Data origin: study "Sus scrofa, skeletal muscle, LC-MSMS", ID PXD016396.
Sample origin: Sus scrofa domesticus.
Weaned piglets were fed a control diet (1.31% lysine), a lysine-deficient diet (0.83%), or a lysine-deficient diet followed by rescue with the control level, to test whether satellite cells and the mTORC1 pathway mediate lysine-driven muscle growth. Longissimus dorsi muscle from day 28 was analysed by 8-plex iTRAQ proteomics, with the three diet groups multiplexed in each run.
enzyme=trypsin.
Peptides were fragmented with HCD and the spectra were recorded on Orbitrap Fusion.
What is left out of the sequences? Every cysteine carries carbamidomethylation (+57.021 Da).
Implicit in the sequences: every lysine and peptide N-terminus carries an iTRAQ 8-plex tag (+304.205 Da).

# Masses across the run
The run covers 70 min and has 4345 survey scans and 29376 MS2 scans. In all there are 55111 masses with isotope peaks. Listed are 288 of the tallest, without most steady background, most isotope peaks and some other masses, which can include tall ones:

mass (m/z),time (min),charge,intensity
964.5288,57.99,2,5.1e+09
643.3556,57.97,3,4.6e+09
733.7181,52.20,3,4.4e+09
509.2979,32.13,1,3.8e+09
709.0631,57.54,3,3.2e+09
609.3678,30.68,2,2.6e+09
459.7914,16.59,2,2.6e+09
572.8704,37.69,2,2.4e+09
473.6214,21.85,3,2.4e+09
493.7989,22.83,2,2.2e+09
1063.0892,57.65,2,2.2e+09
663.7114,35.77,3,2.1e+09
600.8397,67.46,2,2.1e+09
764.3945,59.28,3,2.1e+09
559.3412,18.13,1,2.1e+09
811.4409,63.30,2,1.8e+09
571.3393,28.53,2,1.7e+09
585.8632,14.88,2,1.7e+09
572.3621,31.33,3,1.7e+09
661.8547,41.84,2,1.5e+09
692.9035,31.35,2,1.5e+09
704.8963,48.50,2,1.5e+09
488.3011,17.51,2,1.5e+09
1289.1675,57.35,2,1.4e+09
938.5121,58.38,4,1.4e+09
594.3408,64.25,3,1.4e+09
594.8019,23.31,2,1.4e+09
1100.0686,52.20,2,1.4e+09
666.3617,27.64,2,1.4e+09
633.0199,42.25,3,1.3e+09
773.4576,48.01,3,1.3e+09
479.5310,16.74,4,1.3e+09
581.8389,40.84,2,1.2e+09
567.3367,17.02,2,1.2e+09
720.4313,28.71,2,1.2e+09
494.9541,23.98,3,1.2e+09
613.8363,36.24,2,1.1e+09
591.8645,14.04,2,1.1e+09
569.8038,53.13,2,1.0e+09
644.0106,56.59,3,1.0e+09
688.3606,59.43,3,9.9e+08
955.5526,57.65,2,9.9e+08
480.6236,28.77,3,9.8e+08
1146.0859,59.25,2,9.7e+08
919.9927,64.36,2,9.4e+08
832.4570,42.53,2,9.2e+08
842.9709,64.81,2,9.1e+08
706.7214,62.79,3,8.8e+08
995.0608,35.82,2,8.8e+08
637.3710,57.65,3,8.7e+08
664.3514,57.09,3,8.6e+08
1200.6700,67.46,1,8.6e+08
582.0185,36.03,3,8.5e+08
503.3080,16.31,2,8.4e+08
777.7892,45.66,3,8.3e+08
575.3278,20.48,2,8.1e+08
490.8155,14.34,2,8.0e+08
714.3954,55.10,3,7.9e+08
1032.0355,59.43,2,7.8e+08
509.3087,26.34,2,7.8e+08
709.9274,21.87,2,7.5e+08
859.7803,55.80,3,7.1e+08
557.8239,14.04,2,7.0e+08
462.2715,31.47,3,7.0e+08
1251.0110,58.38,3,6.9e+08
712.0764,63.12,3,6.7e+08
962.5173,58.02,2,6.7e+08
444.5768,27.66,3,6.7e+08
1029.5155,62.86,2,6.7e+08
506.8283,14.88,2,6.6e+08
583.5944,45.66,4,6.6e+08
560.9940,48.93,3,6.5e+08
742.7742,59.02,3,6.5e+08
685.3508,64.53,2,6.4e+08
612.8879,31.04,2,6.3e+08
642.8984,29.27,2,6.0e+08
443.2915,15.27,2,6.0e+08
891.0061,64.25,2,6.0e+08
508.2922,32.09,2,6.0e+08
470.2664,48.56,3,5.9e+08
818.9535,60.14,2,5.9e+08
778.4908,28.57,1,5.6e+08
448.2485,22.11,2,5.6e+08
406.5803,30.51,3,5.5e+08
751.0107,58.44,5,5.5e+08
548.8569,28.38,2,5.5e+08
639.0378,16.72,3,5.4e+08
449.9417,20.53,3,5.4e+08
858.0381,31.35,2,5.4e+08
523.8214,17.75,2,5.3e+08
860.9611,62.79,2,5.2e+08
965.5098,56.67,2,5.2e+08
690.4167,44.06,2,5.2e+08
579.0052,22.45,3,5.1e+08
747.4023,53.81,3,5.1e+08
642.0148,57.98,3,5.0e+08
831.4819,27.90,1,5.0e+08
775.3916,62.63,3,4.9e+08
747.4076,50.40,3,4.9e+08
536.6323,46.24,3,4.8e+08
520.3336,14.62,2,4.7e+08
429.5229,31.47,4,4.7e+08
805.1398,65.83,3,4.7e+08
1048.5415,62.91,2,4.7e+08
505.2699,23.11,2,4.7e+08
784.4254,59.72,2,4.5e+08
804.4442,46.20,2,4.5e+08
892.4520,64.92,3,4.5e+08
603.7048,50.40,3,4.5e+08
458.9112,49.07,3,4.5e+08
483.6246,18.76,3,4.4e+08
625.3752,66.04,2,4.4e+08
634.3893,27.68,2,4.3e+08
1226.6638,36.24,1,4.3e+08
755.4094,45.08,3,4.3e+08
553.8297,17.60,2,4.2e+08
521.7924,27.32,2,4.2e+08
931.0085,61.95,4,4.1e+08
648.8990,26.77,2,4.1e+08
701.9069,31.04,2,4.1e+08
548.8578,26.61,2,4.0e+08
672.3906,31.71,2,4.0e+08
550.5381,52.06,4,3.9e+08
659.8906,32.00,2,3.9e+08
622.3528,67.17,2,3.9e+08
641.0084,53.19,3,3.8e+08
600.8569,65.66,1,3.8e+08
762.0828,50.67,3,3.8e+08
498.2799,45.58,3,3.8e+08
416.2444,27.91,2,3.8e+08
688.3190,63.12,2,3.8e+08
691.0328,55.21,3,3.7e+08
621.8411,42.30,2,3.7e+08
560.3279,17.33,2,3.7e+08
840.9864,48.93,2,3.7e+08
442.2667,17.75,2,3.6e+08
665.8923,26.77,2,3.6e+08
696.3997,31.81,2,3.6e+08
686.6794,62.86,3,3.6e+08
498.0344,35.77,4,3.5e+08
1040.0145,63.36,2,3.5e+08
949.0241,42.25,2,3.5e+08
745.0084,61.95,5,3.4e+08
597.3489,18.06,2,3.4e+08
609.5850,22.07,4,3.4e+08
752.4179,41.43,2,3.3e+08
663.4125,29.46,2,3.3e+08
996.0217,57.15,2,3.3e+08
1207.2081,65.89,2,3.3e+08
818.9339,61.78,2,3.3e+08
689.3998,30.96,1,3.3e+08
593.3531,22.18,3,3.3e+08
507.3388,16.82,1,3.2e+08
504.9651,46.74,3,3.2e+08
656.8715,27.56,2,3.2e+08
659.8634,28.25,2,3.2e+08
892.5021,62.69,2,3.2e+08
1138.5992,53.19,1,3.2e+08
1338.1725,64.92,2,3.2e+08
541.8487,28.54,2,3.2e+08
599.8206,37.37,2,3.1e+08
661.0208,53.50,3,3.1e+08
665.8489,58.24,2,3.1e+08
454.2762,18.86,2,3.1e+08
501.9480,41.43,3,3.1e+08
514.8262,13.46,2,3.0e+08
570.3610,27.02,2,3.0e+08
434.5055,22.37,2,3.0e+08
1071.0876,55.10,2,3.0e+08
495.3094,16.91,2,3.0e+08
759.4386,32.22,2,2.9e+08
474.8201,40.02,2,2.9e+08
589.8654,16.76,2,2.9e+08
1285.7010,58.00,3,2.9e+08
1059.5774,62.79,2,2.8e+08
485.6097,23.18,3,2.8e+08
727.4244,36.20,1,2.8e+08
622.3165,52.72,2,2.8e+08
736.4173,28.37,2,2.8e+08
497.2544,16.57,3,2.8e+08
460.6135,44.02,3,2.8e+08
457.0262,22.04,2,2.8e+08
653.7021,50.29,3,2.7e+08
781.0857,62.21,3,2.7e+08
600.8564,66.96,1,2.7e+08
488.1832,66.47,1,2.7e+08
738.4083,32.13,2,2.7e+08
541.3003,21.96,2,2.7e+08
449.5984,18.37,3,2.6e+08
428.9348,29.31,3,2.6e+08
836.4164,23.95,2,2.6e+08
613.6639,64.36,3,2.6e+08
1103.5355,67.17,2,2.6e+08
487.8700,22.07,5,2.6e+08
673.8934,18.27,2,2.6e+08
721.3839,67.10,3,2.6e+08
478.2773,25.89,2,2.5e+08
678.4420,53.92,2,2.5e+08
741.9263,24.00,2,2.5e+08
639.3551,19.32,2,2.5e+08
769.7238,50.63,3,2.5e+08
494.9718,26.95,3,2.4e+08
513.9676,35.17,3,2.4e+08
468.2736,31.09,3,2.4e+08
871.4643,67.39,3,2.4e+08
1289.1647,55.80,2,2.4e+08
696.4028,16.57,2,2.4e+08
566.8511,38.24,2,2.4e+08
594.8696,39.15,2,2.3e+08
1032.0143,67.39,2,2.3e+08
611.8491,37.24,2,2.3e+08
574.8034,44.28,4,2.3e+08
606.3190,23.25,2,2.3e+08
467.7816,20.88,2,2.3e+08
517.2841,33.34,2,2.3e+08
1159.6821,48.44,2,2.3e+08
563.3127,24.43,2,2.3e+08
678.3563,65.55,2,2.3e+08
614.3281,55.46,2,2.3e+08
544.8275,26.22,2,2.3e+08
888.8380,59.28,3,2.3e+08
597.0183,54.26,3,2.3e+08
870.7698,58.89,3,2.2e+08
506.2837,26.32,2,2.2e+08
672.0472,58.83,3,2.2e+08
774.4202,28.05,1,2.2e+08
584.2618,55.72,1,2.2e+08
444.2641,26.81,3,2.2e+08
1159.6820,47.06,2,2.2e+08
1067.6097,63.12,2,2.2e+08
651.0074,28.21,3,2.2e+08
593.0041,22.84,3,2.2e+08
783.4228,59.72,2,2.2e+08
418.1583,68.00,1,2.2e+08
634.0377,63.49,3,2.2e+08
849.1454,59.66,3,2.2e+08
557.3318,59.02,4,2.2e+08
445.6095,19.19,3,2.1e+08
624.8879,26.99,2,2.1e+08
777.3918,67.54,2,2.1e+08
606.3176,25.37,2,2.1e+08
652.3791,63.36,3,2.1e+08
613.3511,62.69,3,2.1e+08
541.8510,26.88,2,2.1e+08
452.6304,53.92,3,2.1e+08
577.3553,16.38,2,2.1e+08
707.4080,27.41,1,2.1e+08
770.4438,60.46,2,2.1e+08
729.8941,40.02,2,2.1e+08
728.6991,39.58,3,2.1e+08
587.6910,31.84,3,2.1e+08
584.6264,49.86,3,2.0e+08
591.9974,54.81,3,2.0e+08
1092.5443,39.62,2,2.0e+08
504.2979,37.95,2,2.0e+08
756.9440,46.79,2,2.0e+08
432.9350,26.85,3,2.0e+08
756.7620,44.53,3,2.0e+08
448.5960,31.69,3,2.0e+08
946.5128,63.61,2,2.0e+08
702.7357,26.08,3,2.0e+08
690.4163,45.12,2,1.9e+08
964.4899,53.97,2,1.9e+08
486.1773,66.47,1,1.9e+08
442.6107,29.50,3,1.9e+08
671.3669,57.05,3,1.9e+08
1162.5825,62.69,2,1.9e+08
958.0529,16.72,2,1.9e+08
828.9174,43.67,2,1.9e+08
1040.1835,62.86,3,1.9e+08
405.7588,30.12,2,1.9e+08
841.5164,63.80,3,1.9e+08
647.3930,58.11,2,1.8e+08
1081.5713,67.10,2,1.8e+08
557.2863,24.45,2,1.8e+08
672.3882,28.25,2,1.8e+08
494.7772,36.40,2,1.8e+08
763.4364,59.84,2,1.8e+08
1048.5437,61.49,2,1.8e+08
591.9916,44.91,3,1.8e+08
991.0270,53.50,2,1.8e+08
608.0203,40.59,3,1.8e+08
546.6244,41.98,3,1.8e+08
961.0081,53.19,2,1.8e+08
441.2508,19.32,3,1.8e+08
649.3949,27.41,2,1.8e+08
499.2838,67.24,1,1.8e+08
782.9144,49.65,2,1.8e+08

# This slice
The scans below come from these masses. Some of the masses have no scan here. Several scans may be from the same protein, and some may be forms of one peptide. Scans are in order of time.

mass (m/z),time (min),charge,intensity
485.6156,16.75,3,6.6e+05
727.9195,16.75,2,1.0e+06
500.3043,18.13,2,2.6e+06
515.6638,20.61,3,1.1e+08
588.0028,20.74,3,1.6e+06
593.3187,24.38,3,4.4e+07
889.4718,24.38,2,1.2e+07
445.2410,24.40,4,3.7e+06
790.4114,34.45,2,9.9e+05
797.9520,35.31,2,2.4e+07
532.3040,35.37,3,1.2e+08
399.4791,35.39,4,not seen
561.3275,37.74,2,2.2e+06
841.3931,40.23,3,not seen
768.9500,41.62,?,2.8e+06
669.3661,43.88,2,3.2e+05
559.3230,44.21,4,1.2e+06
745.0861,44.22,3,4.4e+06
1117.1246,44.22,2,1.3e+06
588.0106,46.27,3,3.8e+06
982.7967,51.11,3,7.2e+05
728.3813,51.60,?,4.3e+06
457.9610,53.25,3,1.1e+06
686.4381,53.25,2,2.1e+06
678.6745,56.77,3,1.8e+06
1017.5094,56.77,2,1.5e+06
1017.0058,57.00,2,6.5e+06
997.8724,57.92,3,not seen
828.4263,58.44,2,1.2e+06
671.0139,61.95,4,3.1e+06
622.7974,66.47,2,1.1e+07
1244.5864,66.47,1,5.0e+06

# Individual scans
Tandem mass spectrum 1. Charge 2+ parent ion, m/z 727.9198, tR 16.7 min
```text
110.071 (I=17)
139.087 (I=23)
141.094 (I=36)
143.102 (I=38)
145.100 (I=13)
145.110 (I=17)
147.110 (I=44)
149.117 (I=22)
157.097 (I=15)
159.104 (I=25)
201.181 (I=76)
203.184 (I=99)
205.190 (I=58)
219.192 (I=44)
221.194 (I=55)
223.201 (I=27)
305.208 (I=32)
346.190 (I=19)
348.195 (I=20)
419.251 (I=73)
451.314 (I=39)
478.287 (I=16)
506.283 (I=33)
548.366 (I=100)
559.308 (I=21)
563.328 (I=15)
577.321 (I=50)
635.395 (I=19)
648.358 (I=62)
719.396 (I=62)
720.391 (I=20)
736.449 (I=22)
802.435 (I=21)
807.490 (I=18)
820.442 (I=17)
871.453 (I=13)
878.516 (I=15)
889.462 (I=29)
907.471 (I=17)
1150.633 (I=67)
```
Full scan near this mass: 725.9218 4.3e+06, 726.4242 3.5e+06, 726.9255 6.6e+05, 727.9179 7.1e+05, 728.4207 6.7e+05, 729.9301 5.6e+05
What it could be:
* NSAAATSPK	0.99
Ions assigned: {"305.208": "tag ion", "419.251": "b1", "451.314": "y1", "478.287": "a2", "506.283": "b2", "548.366": "y2", "559.308": "b3-H2O", "577.321": "b3", "635.395": "y3", "648.358": "b4", "719.396": "b5", "736.449": "y4", "802.435": "b6-H2O", "807.490": "y5", "820.442": "b6", "878.516": "y6", "889.462": "b7-H2O", "907.471": "b7"}

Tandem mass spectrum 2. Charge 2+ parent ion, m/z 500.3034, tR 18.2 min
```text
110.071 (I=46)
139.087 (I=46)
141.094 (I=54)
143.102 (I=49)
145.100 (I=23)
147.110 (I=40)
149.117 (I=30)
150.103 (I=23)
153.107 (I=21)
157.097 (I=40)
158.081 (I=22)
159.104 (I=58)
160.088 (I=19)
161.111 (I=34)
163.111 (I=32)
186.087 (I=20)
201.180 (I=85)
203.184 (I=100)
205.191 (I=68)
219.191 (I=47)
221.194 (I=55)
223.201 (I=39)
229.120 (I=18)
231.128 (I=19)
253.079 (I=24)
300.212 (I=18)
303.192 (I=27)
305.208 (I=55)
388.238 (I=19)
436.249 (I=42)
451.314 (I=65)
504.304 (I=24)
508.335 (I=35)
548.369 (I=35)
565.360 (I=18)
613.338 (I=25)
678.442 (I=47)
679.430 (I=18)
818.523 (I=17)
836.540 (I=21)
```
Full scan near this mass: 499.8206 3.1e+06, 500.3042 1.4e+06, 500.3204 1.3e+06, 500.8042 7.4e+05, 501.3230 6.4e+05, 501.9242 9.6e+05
What it could be: not identified

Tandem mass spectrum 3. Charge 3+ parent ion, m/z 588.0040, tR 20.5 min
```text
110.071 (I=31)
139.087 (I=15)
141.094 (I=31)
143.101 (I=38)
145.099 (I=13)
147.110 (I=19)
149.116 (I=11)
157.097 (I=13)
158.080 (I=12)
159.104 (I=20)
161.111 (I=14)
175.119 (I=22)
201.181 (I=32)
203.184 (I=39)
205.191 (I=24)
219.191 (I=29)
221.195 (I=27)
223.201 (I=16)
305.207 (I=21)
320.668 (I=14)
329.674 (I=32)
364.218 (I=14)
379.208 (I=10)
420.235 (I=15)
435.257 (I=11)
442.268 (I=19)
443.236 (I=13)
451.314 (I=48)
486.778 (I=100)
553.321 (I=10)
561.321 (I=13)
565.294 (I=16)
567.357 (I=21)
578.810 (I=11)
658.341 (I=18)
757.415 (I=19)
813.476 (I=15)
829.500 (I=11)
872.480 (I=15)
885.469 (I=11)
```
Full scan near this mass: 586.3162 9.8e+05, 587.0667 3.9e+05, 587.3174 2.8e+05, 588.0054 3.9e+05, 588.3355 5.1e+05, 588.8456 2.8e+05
What it could be:
* HSEVQQANLK	0.99
Ions assigned: {"110.071": "Imm-H", "320.668": "b3-H2O(2+)", "329.674": "b3(2+)", "379.208": "b4(2+)", "442.268": "b1", "443.236": "b5(2+)", "451.314": "y1", "658.341": "b3", "757.415": "b4", "885.469": "b5"}

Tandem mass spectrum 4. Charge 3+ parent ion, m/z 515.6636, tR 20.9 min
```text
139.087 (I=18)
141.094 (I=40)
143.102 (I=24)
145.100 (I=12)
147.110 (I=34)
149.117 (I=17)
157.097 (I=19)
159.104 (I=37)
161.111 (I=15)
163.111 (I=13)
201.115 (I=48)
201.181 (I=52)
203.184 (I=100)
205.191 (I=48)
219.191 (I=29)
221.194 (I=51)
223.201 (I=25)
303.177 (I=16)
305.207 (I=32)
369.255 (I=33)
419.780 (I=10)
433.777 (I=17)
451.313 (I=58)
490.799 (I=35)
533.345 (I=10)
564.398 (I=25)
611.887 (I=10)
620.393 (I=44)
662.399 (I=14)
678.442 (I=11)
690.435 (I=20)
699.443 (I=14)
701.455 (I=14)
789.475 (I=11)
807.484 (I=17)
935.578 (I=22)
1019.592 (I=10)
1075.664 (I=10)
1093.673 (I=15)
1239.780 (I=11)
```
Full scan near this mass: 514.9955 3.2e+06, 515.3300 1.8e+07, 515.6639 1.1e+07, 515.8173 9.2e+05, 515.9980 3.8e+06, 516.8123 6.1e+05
What it could be: not identified

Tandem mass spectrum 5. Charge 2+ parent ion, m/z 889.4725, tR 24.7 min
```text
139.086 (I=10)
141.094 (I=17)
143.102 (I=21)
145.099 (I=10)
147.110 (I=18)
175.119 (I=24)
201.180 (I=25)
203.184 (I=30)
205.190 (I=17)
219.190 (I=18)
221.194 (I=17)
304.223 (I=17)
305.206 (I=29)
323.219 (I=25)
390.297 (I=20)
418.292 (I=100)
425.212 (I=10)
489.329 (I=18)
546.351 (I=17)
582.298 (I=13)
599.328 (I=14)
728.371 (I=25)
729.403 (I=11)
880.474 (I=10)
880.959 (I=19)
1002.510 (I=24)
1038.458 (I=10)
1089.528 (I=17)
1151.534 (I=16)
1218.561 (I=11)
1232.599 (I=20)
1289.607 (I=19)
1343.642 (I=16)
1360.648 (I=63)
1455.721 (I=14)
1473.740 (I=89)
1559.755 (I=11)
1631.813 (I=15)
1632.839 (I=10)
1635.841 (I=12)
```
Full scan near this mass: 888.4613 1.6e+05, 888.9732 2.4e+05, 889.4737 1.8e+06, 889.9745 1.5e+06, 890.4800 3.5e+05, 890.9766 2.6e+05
What it could be:
* LAAESTSSQPAQQR	0.99
Ions assigned: {"175.119": "y1", "390.297": "a1", "418.292": "b1", "425.212": "internal QPAQ", "489.329": "b2", "582.298": "y5-NH3", "599.328": "y5", "880.474": "p-H2O(2+)", "880.959": "p-NH3(2+)", "1002.510": "y9", "1089.528": "y10", "1218.561": "y11", "1289.607": "y12", "1343.642": "y13-NH3", "1360.648": "y13"}

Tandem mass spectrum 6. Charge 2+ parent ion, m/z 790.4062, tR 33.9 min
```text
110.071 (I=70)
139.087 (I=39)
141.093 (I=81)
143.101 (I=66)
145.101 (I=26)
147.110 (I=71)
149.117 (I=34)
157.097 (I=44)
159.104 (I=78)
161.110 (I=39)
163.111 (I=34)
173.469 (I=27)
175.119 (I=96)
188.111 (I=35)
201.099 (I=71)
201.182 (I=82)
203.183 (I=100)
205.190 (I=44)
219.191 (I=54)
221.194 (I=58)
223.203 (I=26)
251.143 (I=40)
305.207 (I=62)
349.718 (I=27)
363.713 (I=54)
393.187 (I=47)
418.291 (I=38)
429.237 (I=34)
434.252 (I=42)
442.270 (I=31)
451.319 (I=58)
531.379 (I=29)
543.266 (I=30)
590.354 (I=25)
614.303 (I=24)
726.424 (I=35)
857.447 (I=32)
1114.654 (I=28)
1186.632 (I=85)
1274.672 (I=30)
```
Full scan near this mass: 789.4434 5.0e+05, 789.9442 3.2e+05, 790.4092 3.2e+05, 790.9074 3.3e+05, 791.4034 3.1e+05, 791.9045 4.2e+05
What it could be: unidentified

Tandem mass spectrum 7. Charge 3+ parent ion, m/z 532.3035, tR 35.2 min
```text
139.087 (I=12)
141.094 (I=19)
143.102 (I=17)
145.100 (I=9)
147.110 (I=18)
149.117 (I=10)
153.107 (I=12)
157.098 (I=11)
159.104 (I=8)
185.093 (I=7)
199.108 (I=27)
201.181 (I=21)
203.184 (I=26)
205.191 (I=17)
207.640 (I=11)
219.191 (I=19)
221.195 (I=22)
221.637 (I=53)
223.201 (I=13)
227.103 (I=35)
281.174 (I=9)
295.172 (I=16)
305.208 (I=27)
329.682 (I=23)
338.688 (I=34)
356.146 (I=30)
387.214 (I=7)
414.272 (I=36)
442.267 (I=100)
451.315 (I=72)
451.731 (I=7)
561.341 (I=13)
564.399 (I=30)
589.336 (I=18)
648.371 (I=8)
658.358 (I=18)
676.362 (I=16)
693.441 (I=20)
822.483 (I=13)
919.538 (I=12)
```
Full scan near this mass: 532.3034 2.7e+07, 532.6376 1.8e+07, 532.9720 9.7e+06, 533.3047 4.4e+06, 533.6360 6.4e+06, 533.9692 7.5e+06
What it could be:
* HFSPEELK	0.99
Ions assigned: {"157.098": "internal SP-CO", "185.093": "internal SP", "199.108": "internal PE-CO", "221.637": "b1(2+)", "227.103": "internal PE", "295.172": "b2(2+)", "329.682": "b3-H2O(2+)", "338.688": "b3(2+)", "356.146": "internal PEE", "387.214": "b4(2+)", "414.272": "a1", "442.267": "b1", "451.315": "y1", "451.731": "b5(2+)", "561.341": "a2", "564.399": "y2", "589.336": "b2", "648.371": "a3", "658.358": "b3-H2O", "676.362": "b3", "693.441": "y3", "822.483": "y4", "919.538": "y5"}

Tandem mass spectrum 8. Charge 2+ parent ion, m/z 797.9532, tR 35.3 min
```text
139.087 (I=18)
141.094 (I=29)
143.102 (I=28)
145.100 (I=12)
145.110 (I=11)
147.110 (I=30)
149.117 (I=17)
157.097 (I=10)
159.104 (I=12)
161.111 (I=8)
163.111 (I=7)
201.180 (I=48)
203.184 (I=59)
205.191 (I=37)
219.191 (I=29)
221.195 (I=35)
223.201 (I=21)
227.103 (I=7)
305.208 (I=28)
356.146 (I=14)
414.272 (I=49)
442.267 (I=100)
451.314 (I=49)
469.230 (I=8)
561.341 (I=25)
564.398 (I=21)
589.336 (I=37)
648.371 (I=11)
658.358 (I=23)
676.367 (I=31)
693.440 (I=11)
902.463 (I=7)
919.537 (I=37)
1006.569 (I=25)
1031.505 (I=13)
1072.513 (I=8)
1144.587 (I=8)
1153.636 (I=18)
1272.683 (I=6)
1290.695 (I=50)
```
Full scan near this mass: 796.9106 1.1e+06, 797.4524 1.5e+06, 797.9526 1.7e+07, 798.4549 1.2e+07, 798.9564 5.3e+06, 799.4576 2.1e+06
Same neutral mass as scan 7, at another charge and at about the same time. Shared peaks include that scan's b1, b2, b3, y1, y2, y3 and y5.
What it could be:
* HFSPEELK	0.99
Ions assigned: {"227.103": "internal PE", "356.146": "internal PEE", "414.272": "a1", "442.267": "b1", "451.314": "y1", "469.230": "internal PEEL", "561.341": "a2", "564.398": "y2", "589.336": "b2", "648.371": "a3", "658.358": "b3-H2O", "676.367": "b3", "693.440": "y3", "902.463": "b5", "919.537": "y5", "1006.569": "y6", "1031.505": "b6", "1144.587": "b7", "1153.636": "y7"}

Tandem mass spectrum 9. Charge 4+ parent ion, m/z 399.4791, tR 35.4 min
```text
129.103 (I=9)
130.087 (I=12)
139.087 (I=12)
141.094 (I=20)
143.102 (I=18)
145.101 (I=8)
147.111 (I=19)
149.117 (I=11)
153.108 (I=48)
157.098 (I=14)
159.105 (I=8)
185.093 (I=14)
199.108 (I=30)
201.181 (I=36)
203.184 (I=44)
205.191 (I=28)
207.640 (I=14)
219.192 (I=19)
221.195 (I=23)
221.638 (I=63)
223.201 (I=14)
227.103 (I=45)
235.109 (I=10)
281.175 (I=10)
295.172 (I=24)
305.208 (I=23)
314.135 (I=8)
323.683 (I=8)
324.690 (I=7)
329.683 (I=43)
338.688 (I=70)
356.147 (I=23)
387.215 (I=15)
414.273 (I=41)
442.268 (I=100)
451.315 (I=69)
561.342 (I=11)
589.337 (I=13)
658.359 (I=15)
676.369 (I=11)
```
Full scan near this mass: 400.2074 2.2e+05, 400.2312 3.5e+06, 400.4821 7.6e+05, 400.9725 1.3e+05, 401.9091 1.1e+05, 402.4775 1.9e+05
The same neutral mass as scan 7, at another charge and at about the same time. Shared peaks include that scan's b1, b1(2+), b2, b2(2+), b3, b3(2+), b4(2+) and y1.
What it could be:
* HFSPEELK	0.95
Ions assigned: {"157.098": "internal SP-CO", "185.093": "internal SP", "199.108": "internal PE-CO", "221.638": "b1(2+)", "227.103": "internal PE", "235.109": "internal FS", "295.172": "b2(2+)", "314.135": "internal SPE", "329.683": "b3-H2O(2+)", "338.688": "b3(2+)", "356.147": "internal PEE", "387.215": "b4(2+)", "414.273": "a1", "442.268": "b1", "451.315": "y1", "561.342": "a2", "589.337": "b2", "658.359": "b3-H2O", "676.369": "b3"}

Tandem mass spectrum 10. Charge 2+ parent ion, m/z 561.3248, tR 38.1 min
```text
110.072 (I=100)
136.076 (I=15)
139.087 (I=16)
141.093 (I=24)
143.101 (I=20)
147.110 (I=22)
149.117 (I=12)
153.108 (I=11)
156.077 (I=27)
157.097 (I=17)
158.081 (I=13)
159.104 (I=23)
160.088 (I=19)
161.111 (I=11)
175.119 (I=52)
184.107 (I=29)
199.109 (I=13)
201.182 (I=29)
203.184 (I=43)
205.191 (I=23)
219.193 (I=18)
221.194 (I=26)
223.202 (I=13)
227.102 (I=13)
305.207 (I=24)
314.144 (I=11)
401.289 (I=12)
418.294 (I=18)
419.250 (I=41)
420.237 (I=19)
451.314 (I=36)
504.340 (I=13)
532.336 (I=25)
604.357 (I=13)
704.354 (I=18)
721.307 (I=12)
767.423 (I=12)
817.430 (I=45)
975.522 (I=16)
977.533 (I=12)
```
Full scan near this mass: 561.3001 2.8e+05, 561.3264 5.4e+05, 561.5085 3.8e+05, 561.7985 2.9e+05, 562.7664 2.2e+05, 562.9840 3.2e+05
What it could be:
* LNLGMNR	0.35
Ions assigned: {"175.119": "y1", "418.294": "b1", "504.340": "a2", "532.336": "b2", "704.354": "y6"}

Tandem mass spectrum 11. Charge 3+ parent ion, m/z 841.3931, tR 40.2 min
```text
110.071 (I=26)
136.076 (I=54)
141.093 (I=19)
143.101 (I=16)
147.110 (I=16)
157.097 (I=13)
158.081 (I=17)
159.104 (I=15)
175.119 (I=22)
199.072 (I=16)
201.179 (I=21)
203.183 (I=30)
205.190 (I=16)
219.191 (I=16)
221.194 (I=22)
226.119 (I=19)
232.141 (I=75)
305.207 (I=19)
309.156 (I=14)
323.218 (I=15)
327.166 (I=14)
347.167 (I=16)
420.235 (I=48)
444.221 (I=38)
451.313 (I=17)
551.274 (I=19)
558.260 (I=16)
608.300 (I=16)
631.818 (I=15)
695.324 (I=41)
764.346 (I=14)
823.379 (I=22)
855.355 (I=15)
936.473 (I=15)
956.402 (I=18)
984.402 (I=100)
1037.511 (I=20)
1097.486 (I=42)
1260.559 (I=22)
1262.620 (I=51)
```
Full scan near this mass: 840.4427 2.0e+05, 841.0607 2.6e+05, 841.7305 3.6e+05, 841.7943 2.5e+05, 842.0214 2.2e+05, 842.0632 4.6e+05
What it could be:
* DMGSCEIYPQTIQHNPN[Deamidated]GR	0.99
Ions assigned: {"110.071": "Imm-H", "136.076": "Imm-Y", "175.119": "y1", "226.119": "internal PQ", "232.141": "y2", "309.156": "internal PQT-H2O", "327.166": "internal PQT", "347.167": "y3", "420.235": "b1", "444.221": "y4", "551.274": "b2", "558.260": "y5", "608.300": "b3", "631.818": "y11(2+)", "695.324": "b4", "823.379": "y7", "855.355": "b5", "936.473": "y8", "984.402": "b6", "1037.511": "y9", "1097.486": "b7", "1260.559": "b8", "1262.620": "y11"}

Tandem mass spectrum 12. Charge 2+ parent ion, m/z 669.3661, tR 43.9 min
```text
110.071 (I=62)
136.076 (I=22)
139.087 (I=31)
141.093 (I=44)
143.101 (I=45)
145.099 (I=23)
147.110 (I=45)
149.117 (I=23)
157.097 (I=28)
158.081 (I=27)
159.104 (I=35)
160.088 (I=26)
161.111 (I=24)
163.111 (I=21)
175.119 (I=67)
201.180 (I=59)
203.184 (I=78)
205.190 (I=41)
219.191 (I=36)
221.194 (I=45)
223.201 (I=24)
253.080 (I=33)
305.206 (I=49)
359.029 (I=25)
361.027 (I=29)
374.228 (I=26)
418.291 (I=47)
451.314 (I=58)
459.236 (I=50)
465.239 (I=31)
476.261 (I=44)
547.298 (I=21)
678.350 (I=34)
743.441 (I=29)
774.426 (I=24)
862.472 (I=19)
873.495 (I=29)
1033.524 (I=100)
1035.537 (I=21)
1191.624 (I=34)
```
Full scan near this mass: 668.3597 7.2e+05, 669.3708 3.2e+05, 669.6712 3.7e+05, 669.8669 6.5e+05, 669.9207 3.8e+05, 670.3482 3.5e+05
What it could be:
* CVNLAPGFR	0.99
Ions assigned: {"175.119": "y1", "459.236": "y4-NH3", "465.239": "b1", "476.261": "y4", "547.298": "y5", "678.350": "b3", "774.426": "y7", "862.472": "b5", "873.495": "y8"}

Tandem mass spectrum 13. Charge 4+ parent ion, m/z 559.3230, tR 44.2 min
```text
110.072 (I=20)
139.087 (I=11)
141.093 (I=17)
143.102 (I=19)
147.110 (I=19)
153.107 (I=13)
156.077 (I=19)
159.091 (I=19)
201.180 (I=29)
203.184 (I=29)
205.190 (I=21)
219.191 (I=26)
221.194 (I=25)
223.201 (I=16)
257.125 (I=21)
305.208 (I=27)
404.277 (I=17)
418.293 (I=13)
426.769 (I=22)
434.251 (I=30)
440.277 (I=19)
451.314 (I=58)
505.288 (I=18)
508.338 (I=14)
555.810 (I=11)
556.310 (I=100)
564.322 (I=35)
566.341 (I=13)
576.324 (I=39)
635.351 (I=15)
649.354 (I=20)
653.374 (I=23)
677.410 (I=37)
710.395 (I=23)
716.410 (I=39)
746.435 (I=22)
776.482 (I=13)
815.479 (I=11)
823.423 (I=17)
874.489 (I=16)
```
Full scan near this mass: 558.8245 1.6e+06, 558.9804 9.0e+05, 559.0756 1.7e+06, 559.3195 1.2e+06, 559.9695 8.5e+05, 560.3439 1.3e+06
What it could be:
* KDGSDWILN[Deamidated]GSK via the M+1 peak	0.35
* KDGSDWILNGSK via the M+2 peak	0.05
Deamidation and a 13C precursor both add about 1 Da.
Ions assigned (first sequence): {"159.091": "Imm-W", "426.769": "b2(2+)", "451.314": "y1", "556.310": "b5(2+)", "649.354": "b6(2+)", "710.395": "y4"}

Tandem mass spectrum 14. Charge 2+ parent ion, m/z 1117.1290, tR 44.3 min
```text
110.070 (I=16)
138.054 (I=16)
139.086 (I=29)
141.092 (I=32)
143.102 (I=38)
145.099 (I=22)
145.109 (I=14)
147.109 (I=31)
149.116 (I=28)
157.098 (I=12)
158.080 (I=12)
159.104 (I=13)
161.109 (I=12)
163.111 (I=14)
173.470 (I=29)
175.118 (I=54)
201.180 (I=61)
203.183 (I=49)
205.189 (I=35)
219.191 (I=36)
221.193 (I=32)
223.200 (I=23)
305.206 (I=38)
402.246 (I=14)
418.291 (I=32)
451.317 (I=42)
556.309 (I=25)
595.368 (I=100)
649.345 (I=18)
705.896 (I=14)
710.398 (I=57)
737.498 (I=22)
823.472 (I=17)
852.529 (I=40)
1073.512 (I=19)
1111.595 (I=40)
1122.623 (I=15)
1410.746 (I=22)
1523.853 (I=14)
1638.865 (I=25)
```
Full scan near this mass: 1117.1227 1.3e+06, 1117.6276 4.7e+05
What it could be:
* KDGSDWILN[Deamidated]GSK	0.99
Ions assigned: {"305.206": "tag ion", "451.317": "y1", "595.368": "y3", "649.345": "b6(2+)", "705.896": "b7(2+)", "710.398": "y4", "737.498": "b1", "823.472": "y5", "852.529": "b2", "1111.595": "b5", "1122.623": "y7", "1410.746": "b7", "1523.853": "b8", "1638.865": "b9"}

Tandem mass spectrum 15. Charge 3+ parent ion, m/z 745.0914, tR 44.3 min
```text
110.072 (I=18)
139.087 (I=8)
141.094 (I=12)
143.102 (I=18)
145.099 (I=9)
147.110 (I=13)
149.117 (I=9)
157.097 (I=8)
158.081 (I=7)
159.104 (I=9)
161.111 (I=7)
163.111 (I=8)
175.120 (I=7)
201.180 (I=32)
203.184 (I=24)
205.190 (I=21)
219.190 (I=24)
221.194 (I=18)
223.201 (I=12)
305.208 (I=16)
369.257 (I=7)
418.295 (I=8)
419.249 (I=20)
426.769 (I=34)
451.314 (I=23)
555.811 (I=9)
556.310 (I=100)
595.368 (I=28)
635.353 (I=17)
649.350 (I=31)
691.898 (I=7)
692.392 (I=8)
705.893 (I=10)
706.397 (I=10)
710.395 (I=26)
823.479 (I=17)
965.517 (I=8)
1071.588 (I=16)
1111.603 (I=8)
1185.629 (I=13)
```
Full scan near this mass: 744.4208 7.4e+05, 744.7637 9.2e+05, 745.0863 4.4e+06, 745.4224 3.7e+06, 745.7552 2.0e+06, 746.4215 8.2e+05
The same neutral mass as scan 14, in a different charge state and at about the same time. Recurring here: scan 14's b5, b6(2+), b7(2+), y1, y3, y4 and y5.
What it could be:
* KDGSDWILN[Deamidated]GSK	0.99
Ions assigned: {"369.257": "b1(2+)", "426.769": "b2(2+)", "451.314": "y1", "556.310": "b5(2+)", "595.368": "y3", "649.350": "b6(2+)", "692.392": "y4-H2O", "705.893": "b7(2+)", "706.397": "b7(2+)+i", "710.395": "y4", "823.479": "y5", "1111.603": "b5"}

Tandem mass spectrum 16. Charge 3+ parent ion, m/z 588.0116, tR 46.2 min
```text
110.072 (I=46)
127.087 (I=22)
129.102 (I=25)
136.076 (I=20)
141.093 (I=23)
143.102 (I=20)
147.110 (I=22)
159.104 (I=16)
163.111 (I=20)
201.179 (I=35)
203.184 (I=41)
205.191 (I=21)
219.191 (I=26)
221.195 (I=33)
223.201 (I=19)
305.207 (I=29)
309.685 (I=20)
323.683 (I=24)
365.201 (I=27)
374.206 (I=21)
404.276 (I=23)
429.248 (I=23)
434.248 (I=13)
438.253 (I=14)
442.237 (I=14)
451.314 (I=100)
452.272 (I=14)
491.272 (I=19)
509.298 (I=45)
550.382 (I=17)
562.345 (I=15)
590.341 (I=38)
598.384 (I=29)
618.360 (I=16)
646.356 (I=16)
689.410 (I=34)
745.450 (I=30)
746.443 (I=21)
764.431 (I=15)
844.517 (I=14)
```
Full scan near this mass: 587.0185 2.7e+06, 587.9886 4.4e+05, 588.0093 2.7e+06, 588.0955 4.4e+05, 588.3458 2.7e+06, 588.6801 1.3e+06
What it could be: no peptide assigned

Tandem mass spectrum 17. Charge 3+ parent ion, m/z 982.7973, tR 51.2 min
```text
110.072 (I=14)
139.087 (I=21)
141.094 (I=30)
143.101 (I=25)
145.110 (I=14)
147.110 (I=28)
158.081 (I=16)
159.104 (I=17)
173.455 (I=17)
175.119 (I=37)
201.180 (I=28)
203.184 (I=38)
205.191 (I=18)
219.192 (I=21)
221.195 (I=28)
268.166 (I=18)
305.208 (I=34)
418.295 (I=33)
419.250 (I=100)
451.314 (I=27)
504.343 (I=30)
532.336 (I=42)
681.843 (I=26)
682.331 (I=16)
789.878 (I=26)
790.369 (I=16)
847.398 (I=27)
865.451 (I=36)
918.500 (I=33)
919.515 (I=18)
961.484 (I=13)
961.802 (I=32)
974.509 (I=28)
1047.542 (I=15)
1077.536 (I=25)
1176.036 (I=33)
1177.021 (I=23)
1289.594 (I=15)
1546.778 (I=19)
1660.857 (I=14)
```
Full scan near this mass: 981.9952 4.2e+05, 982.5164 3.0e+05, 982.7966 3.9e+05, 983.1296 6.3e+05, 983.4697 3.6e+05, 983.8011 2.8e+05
What it could be:
* NIPQM[Oxidation]SFDDTDREPDQTFSLNR	0.90
Ions assigned: {"175.119": "y1", "419.250": "b1", "504.343": "a2", "532.336": "b2", "681.843": "y11(2+)", "789.878": "y13(2+)", "847.398": "y14(2+)", "865.451": "y7", "974.509": "b6-NH3", "1077.536": "y9"}

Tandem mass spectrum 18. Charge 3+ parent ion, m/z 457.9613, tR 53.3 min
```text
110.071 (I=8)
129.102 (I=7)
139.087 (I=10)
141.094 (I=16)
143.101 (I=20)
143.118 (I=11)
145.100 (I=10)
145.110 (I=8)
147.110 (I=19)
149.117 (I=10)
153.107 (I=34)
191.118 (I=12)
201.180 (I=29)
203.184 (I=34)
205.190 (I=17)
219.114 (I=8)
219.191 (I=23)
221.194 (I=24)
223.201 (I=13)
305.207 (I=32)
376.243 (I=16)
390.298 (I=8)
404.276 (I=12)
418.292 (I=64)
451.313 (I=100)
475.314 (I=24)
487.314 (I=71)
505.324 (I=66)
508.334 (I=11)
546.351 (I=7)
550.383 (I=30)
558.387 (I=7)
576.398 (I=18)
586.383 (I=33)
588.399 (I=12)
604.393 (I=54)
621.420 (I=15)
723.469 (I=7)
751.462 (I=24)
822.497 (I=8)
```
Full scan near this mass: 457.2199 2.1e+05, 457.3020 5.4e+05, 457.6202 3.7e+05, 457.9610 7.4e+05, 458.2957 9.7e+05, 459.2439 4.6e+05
What it could be:
* ISVFAVK	0.99
Ions assigned: {"191.118": "internal FA-CO", "219.114": "internal FA", "390.298": "a1", "418.292": "b1", "451.313": "y1", "487.314": "b2-H2O", "505.324": "b2", "550.383": "y2", "576.398": "a3", "586.383": "b3-H2O", "604.393": "b3", "621.420": "y3", "723.469": "a4", "751.462": "b4", "822.497": "b5"}

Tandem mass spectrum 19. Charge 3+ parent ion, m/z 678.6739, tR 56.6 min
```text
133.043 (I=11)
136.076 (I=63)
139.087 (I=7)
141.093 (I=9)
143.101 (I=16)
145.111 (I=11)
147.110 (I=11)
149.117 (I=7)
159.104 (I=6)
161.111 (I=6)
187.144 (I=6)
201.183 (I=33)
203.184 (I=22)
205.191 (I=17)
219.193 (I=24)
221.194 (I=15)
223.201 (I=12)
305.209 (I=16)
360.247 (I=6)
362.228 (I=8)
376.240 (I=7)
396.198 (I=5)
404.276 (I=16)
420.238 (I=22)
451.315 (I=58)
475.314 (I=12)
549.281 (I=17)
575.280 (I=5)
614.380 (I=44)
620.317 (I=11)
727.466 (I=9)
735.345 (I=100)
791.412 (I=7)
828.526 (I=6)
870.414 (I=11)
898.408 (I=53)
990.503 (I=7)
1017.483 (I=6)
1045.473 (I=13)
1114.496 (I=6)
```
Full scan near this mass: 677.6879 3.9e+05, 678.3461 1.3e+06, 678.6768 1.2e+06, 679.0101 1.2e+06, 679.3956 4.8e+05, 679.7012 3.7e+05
What it could be:
* DEADYFCTLYK via the M+1 peak	0.99
Ions assigned: {"133.043": "Imm-C(cam)", "136.076": "Imm-Y", "420.238": "b1", "451.315": "y1", "549.281": "b2", "614.380": "y2", "620.317": "b3", "727.466": "y3", "735.345": "b4", "870.414": "a5", "898.408": "b5", "1017.483": "a6", "1045.473": "b6"}

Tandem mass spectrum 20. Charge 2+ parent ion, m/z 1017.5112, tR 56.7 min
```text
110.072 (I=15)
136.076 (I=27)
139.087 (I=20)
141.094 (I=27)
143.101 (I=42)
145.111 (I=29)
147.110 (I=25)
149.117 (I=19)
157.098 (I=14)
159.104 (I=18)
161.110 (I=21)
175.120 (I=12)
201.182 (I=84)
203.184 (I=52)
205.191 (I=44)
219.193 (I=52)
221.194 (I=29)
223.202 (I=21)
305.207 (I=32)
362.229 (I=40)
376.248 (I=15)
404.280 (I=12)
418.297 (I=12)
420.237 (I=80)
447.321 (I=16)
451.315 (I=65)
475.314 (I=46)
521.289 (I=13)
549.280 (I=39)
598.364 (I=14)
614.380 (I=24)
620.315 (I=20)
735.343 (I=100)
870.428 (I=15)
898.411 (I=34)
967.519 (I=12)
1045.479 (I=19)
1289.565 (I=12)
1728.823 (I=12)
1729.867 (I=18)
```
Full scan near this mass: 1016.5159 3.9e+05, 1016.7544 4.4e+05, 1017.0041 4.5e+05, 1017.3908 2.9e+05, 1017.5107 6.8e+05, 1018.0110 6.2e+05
What it could be:
* DEADYFCTLYK via the M+1 peak	0.99
Ions assigned: {"136.076": "Imm-Y", "420.237": "b1", "451.315": "y1", "521.289": "a2", "549.280": "b2", "614.380": "y2", "620.315": "b3", "735.343": "b4", "898.411": "b5", "1045.479": "b6"}

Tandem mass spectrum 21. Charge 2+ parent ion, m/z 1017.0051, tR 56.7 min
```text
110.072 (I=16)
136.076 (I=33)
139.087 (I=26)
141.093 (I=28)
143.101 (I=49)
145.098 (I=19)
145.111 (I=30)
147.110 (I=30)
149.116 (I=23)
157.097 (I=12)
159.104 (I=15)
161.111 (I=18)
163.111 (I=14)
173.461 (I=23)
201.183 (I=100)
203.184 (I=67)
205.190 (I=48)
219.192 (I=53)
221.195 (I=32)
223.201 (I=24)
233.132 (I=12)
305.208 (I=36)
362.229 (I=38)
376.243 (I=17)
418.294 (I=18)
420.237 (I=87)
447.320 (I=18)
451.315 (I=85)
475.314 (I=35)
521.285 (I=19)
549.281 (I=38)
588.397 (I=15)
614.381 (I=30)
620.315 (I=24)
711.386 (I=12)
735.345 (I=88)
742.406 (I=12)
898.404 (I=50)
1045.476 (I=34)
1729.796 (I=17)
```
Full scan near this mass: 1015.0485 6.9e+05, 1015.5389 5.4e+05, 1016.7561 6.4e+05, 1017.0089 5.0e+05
What it could be:
* DEADYFCTLYK	0.99
Ions assigned: {"136.076": "Imm-Y", "420.237": "b1", "451.315": "y1", "521.285": "a2", "549.281": "b2", "614.381": "y2", "620.315": "b3", "735.345": "b4", "898.404": "b5", "1045.476": "b6"}

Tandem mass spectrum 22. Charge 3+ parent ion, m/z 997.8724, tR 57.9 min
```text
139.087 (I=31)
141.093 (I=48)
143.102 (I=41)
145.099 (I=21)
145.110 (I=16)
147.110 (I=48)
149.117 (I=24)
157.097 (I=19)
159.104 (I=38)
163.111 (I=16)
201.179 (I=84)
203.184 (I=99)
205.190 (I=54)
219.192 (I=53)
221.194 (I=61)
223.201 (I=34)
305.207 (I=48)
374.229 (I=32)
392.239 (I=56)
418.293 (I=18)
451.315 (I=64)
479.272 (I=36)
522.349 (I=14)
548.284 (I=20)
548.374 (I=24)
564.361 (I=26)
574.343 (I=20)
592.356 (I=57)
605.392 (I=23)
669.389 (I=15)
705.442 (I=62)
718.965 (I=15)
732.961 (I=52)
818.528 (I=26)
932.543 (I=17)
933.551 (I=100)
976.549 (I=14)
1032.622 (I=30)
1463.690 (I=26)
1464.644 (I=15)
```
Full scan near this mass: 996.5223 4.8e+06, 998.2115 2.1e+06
What it could be:
* SSILLDVKPWDDETDM[Oxidation]AK	0.99
Ions assigned: {"392.239": "b1", "451.315": "y1", "479.272": "b2", "522.349": "y2", "564.361": "a3", "574.343": "b3-H2O", "592.356": "b3", "605.392": "y3-CH4SO", "669.389": "y3", "705.442": "b4", "732.961": "b8(2+)", "818.528": "b5", "933.551": "b6", "1032.622": "b7", "1463.690": "y10-CH4SO"}

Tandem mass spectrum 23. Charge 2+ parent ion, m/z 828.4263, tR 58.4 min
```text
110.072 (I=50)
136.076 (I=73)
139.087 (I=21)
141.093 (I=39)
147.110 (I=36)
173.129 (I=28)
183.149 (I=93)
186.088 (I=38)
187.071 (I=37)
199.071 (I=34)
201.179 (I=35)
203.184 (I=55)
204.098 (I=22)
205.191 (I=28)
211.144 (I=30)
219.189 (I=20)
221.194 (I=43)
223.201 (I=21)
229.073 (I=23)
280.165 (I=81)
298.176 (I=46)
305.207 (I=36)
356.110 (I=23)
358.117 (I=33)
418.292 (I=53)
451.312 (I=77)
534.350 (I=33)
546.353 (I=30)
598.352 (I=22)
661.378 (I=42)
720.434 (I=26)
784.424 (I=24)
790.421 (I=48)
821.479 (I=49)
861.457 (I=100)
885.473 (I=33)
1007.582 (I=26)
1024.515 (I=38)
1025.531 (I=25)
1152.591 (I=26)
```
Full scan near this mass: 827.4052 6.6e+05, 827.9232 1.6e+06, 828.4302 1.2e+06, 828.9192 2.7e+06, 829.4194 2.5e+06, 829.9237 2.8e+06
What it could be:
* LQDEAYQVSLQG via the M+1 peak	0.98
Ions assigned: {"136.076": "Imm-Y", "186.088": "y2-H2O", "187.071": "y2-NH3", "204.098": "y2", "418.292": "b1", "546.353": "b2", "661.378": "b3", "790.421": "b4", "861.457": "b5", "1024.515": "b6", "1152.591": "b7"}

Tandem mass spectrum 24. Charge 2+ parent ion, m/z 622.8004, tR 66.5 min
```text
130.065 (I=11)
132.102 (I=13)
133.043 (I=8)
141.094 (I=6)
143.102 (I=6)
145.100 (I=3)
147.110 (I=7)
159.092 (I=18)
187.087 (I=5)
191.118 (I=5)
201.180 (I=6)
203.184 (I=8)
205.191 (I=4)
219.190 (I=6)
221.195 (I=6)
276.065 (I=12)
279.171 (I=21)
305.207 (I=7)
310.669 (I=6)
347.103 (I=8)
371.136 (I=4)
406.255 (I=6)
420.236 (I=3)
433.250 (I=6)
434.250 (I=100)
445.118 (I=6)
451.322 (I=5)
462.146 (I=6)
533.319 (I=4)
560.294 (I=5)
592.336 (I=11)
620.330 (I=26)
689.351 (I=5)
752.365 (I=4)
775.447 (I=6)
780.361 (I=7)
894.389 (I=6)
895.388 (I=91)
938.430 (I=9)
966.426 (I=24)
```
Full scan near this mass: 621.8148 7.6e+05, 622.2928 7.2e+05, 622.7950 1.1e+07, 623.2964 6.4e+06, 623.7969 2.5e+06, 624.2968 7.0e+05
What it could be:
* EWCDAFL	0.99
Ions assigned: {"132.102": "y1", "133.043": "Imm-C(cam)", "159.092": "Imm-W", "276.065": "internal CD", "279.171": "y2", "347.103": "internal CDA", "406.255": "a1", "434.250": "b1", "462.146": "internal WCD", "592.336": "a2", "620.330": "b2", "752.365": "a3", "780.361": "b3", "895.388": "b4", "938.430": "a5", "966.426": "b5"}

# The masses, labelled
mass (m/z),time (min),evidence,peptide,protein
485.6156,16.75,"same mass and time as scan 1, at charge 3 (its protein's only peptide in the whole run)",NSAAATSPK,CAMK2B (rests on one peptide)
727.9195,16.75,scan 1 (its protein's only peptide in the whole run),NSAAATSPK,CAMK2B (rests on one peptide)
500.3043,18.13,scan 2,no label,-
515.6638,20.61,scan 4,no label,-
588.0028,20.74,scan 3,HSEVQQANLK,COPB2
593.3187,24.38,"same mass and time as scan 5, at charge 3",LAAESTSSQPAQQR,DTNA
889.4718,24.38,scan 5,LAAESTSSQPAQQR,DTNA
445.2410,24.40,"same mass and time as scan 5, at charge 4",LAAESTSSQPAQQR,DTNA
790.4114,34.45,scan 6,no label,-
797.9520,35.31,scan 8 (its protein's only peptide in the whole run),HFSPEELK,CRYAB (rests on one peptide)
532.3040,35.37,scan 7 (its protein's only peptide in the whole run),HFSPEELK,CRYAB (rests on one peptide)
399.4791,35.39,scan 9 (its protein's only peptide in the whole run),HFSPEELK,CRYAB (rests on one peptide)
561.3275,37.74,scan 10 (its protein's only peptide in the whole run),LNLGMNR (only a guess),"RSU1, if the peptide is right (rests on one peptide)"
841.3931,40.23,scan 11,DMGSCEIYPQTIQHNPN[Deamidated]GR,COPB2
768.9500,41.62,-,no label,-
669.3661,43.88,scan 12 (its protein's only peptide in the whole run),CVNLAPGFR,THBS4 (rests on one peptide)
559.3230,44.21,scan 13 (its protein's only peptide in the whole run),KDGSDWILN[Deamidated]GSK via the M+1 peak (only a guess),"ACADL, if the peptide is right (rests on one peptide)"
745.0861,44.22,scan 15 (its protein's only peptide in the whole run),KDGSDWILN[Deamidated]GSK,ACADL (rests on one peptide)
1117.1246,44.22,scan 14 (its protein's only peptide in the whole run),KDGSDWILN[Deamidated]GSK,ACADL (rests on one peptide)
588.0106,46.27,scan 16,no label,-
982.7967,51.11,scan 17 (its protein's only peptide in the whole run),NIPQM[Oxidation]SFDDTDREPDQTFSLNR,PITHD1 (rests on one peptide)
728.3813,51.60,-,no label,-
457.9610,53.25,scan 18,ISVFAVK,DTNA
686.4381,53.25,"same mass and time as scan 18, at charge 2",ISVFAVK,DTNA
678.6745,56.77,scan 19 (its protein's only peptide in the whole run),DEADYFCTLYK via the M+1 peak,Ig-like domain-containing protein (A0A8D0YXQ0) (rests on one peptide)
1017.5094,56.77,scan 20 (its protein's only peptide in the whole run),DEADYFCTLYK via the M+1 peak,Ig-like domain-containing protein (A0A8D0YXQ0) (rests on one peptide)
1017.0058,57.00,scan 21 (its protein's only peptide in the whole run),DEADYFCTLYK,Ig-like domain-containing protein (A0A8D0YXQ0) (rests on one peptide)
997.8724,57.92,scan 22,SSILLDVKPWDDETDM[Oxidation]AK,EEF1B
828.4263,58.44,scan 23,LQDEAYQVSLQG via the M+1 peak,DTNA
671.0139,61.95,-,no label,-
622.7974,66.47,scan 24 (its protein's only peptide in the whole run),EWCDAFL,BANF1 (rests on one peptide)
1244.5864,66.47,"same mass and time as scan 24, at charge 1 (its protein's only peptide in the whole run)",EWCDAFL,BANF1 (rests on one peptide)

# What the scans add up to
- Scans 3 and 11: 2 peptides of Coatomer subunit beta' (COPB2, A0A8D1C0Z3). These scans cover residues 319-328 and 347-365 of its 907 residues.
- Scans 5, 18 and 23: 3 peptides of Dystrobrevin alpha (DTNA, A0A8D0QKB7). These scans cover residues 147-153, 461-474 and 749-760 of its 760 residues.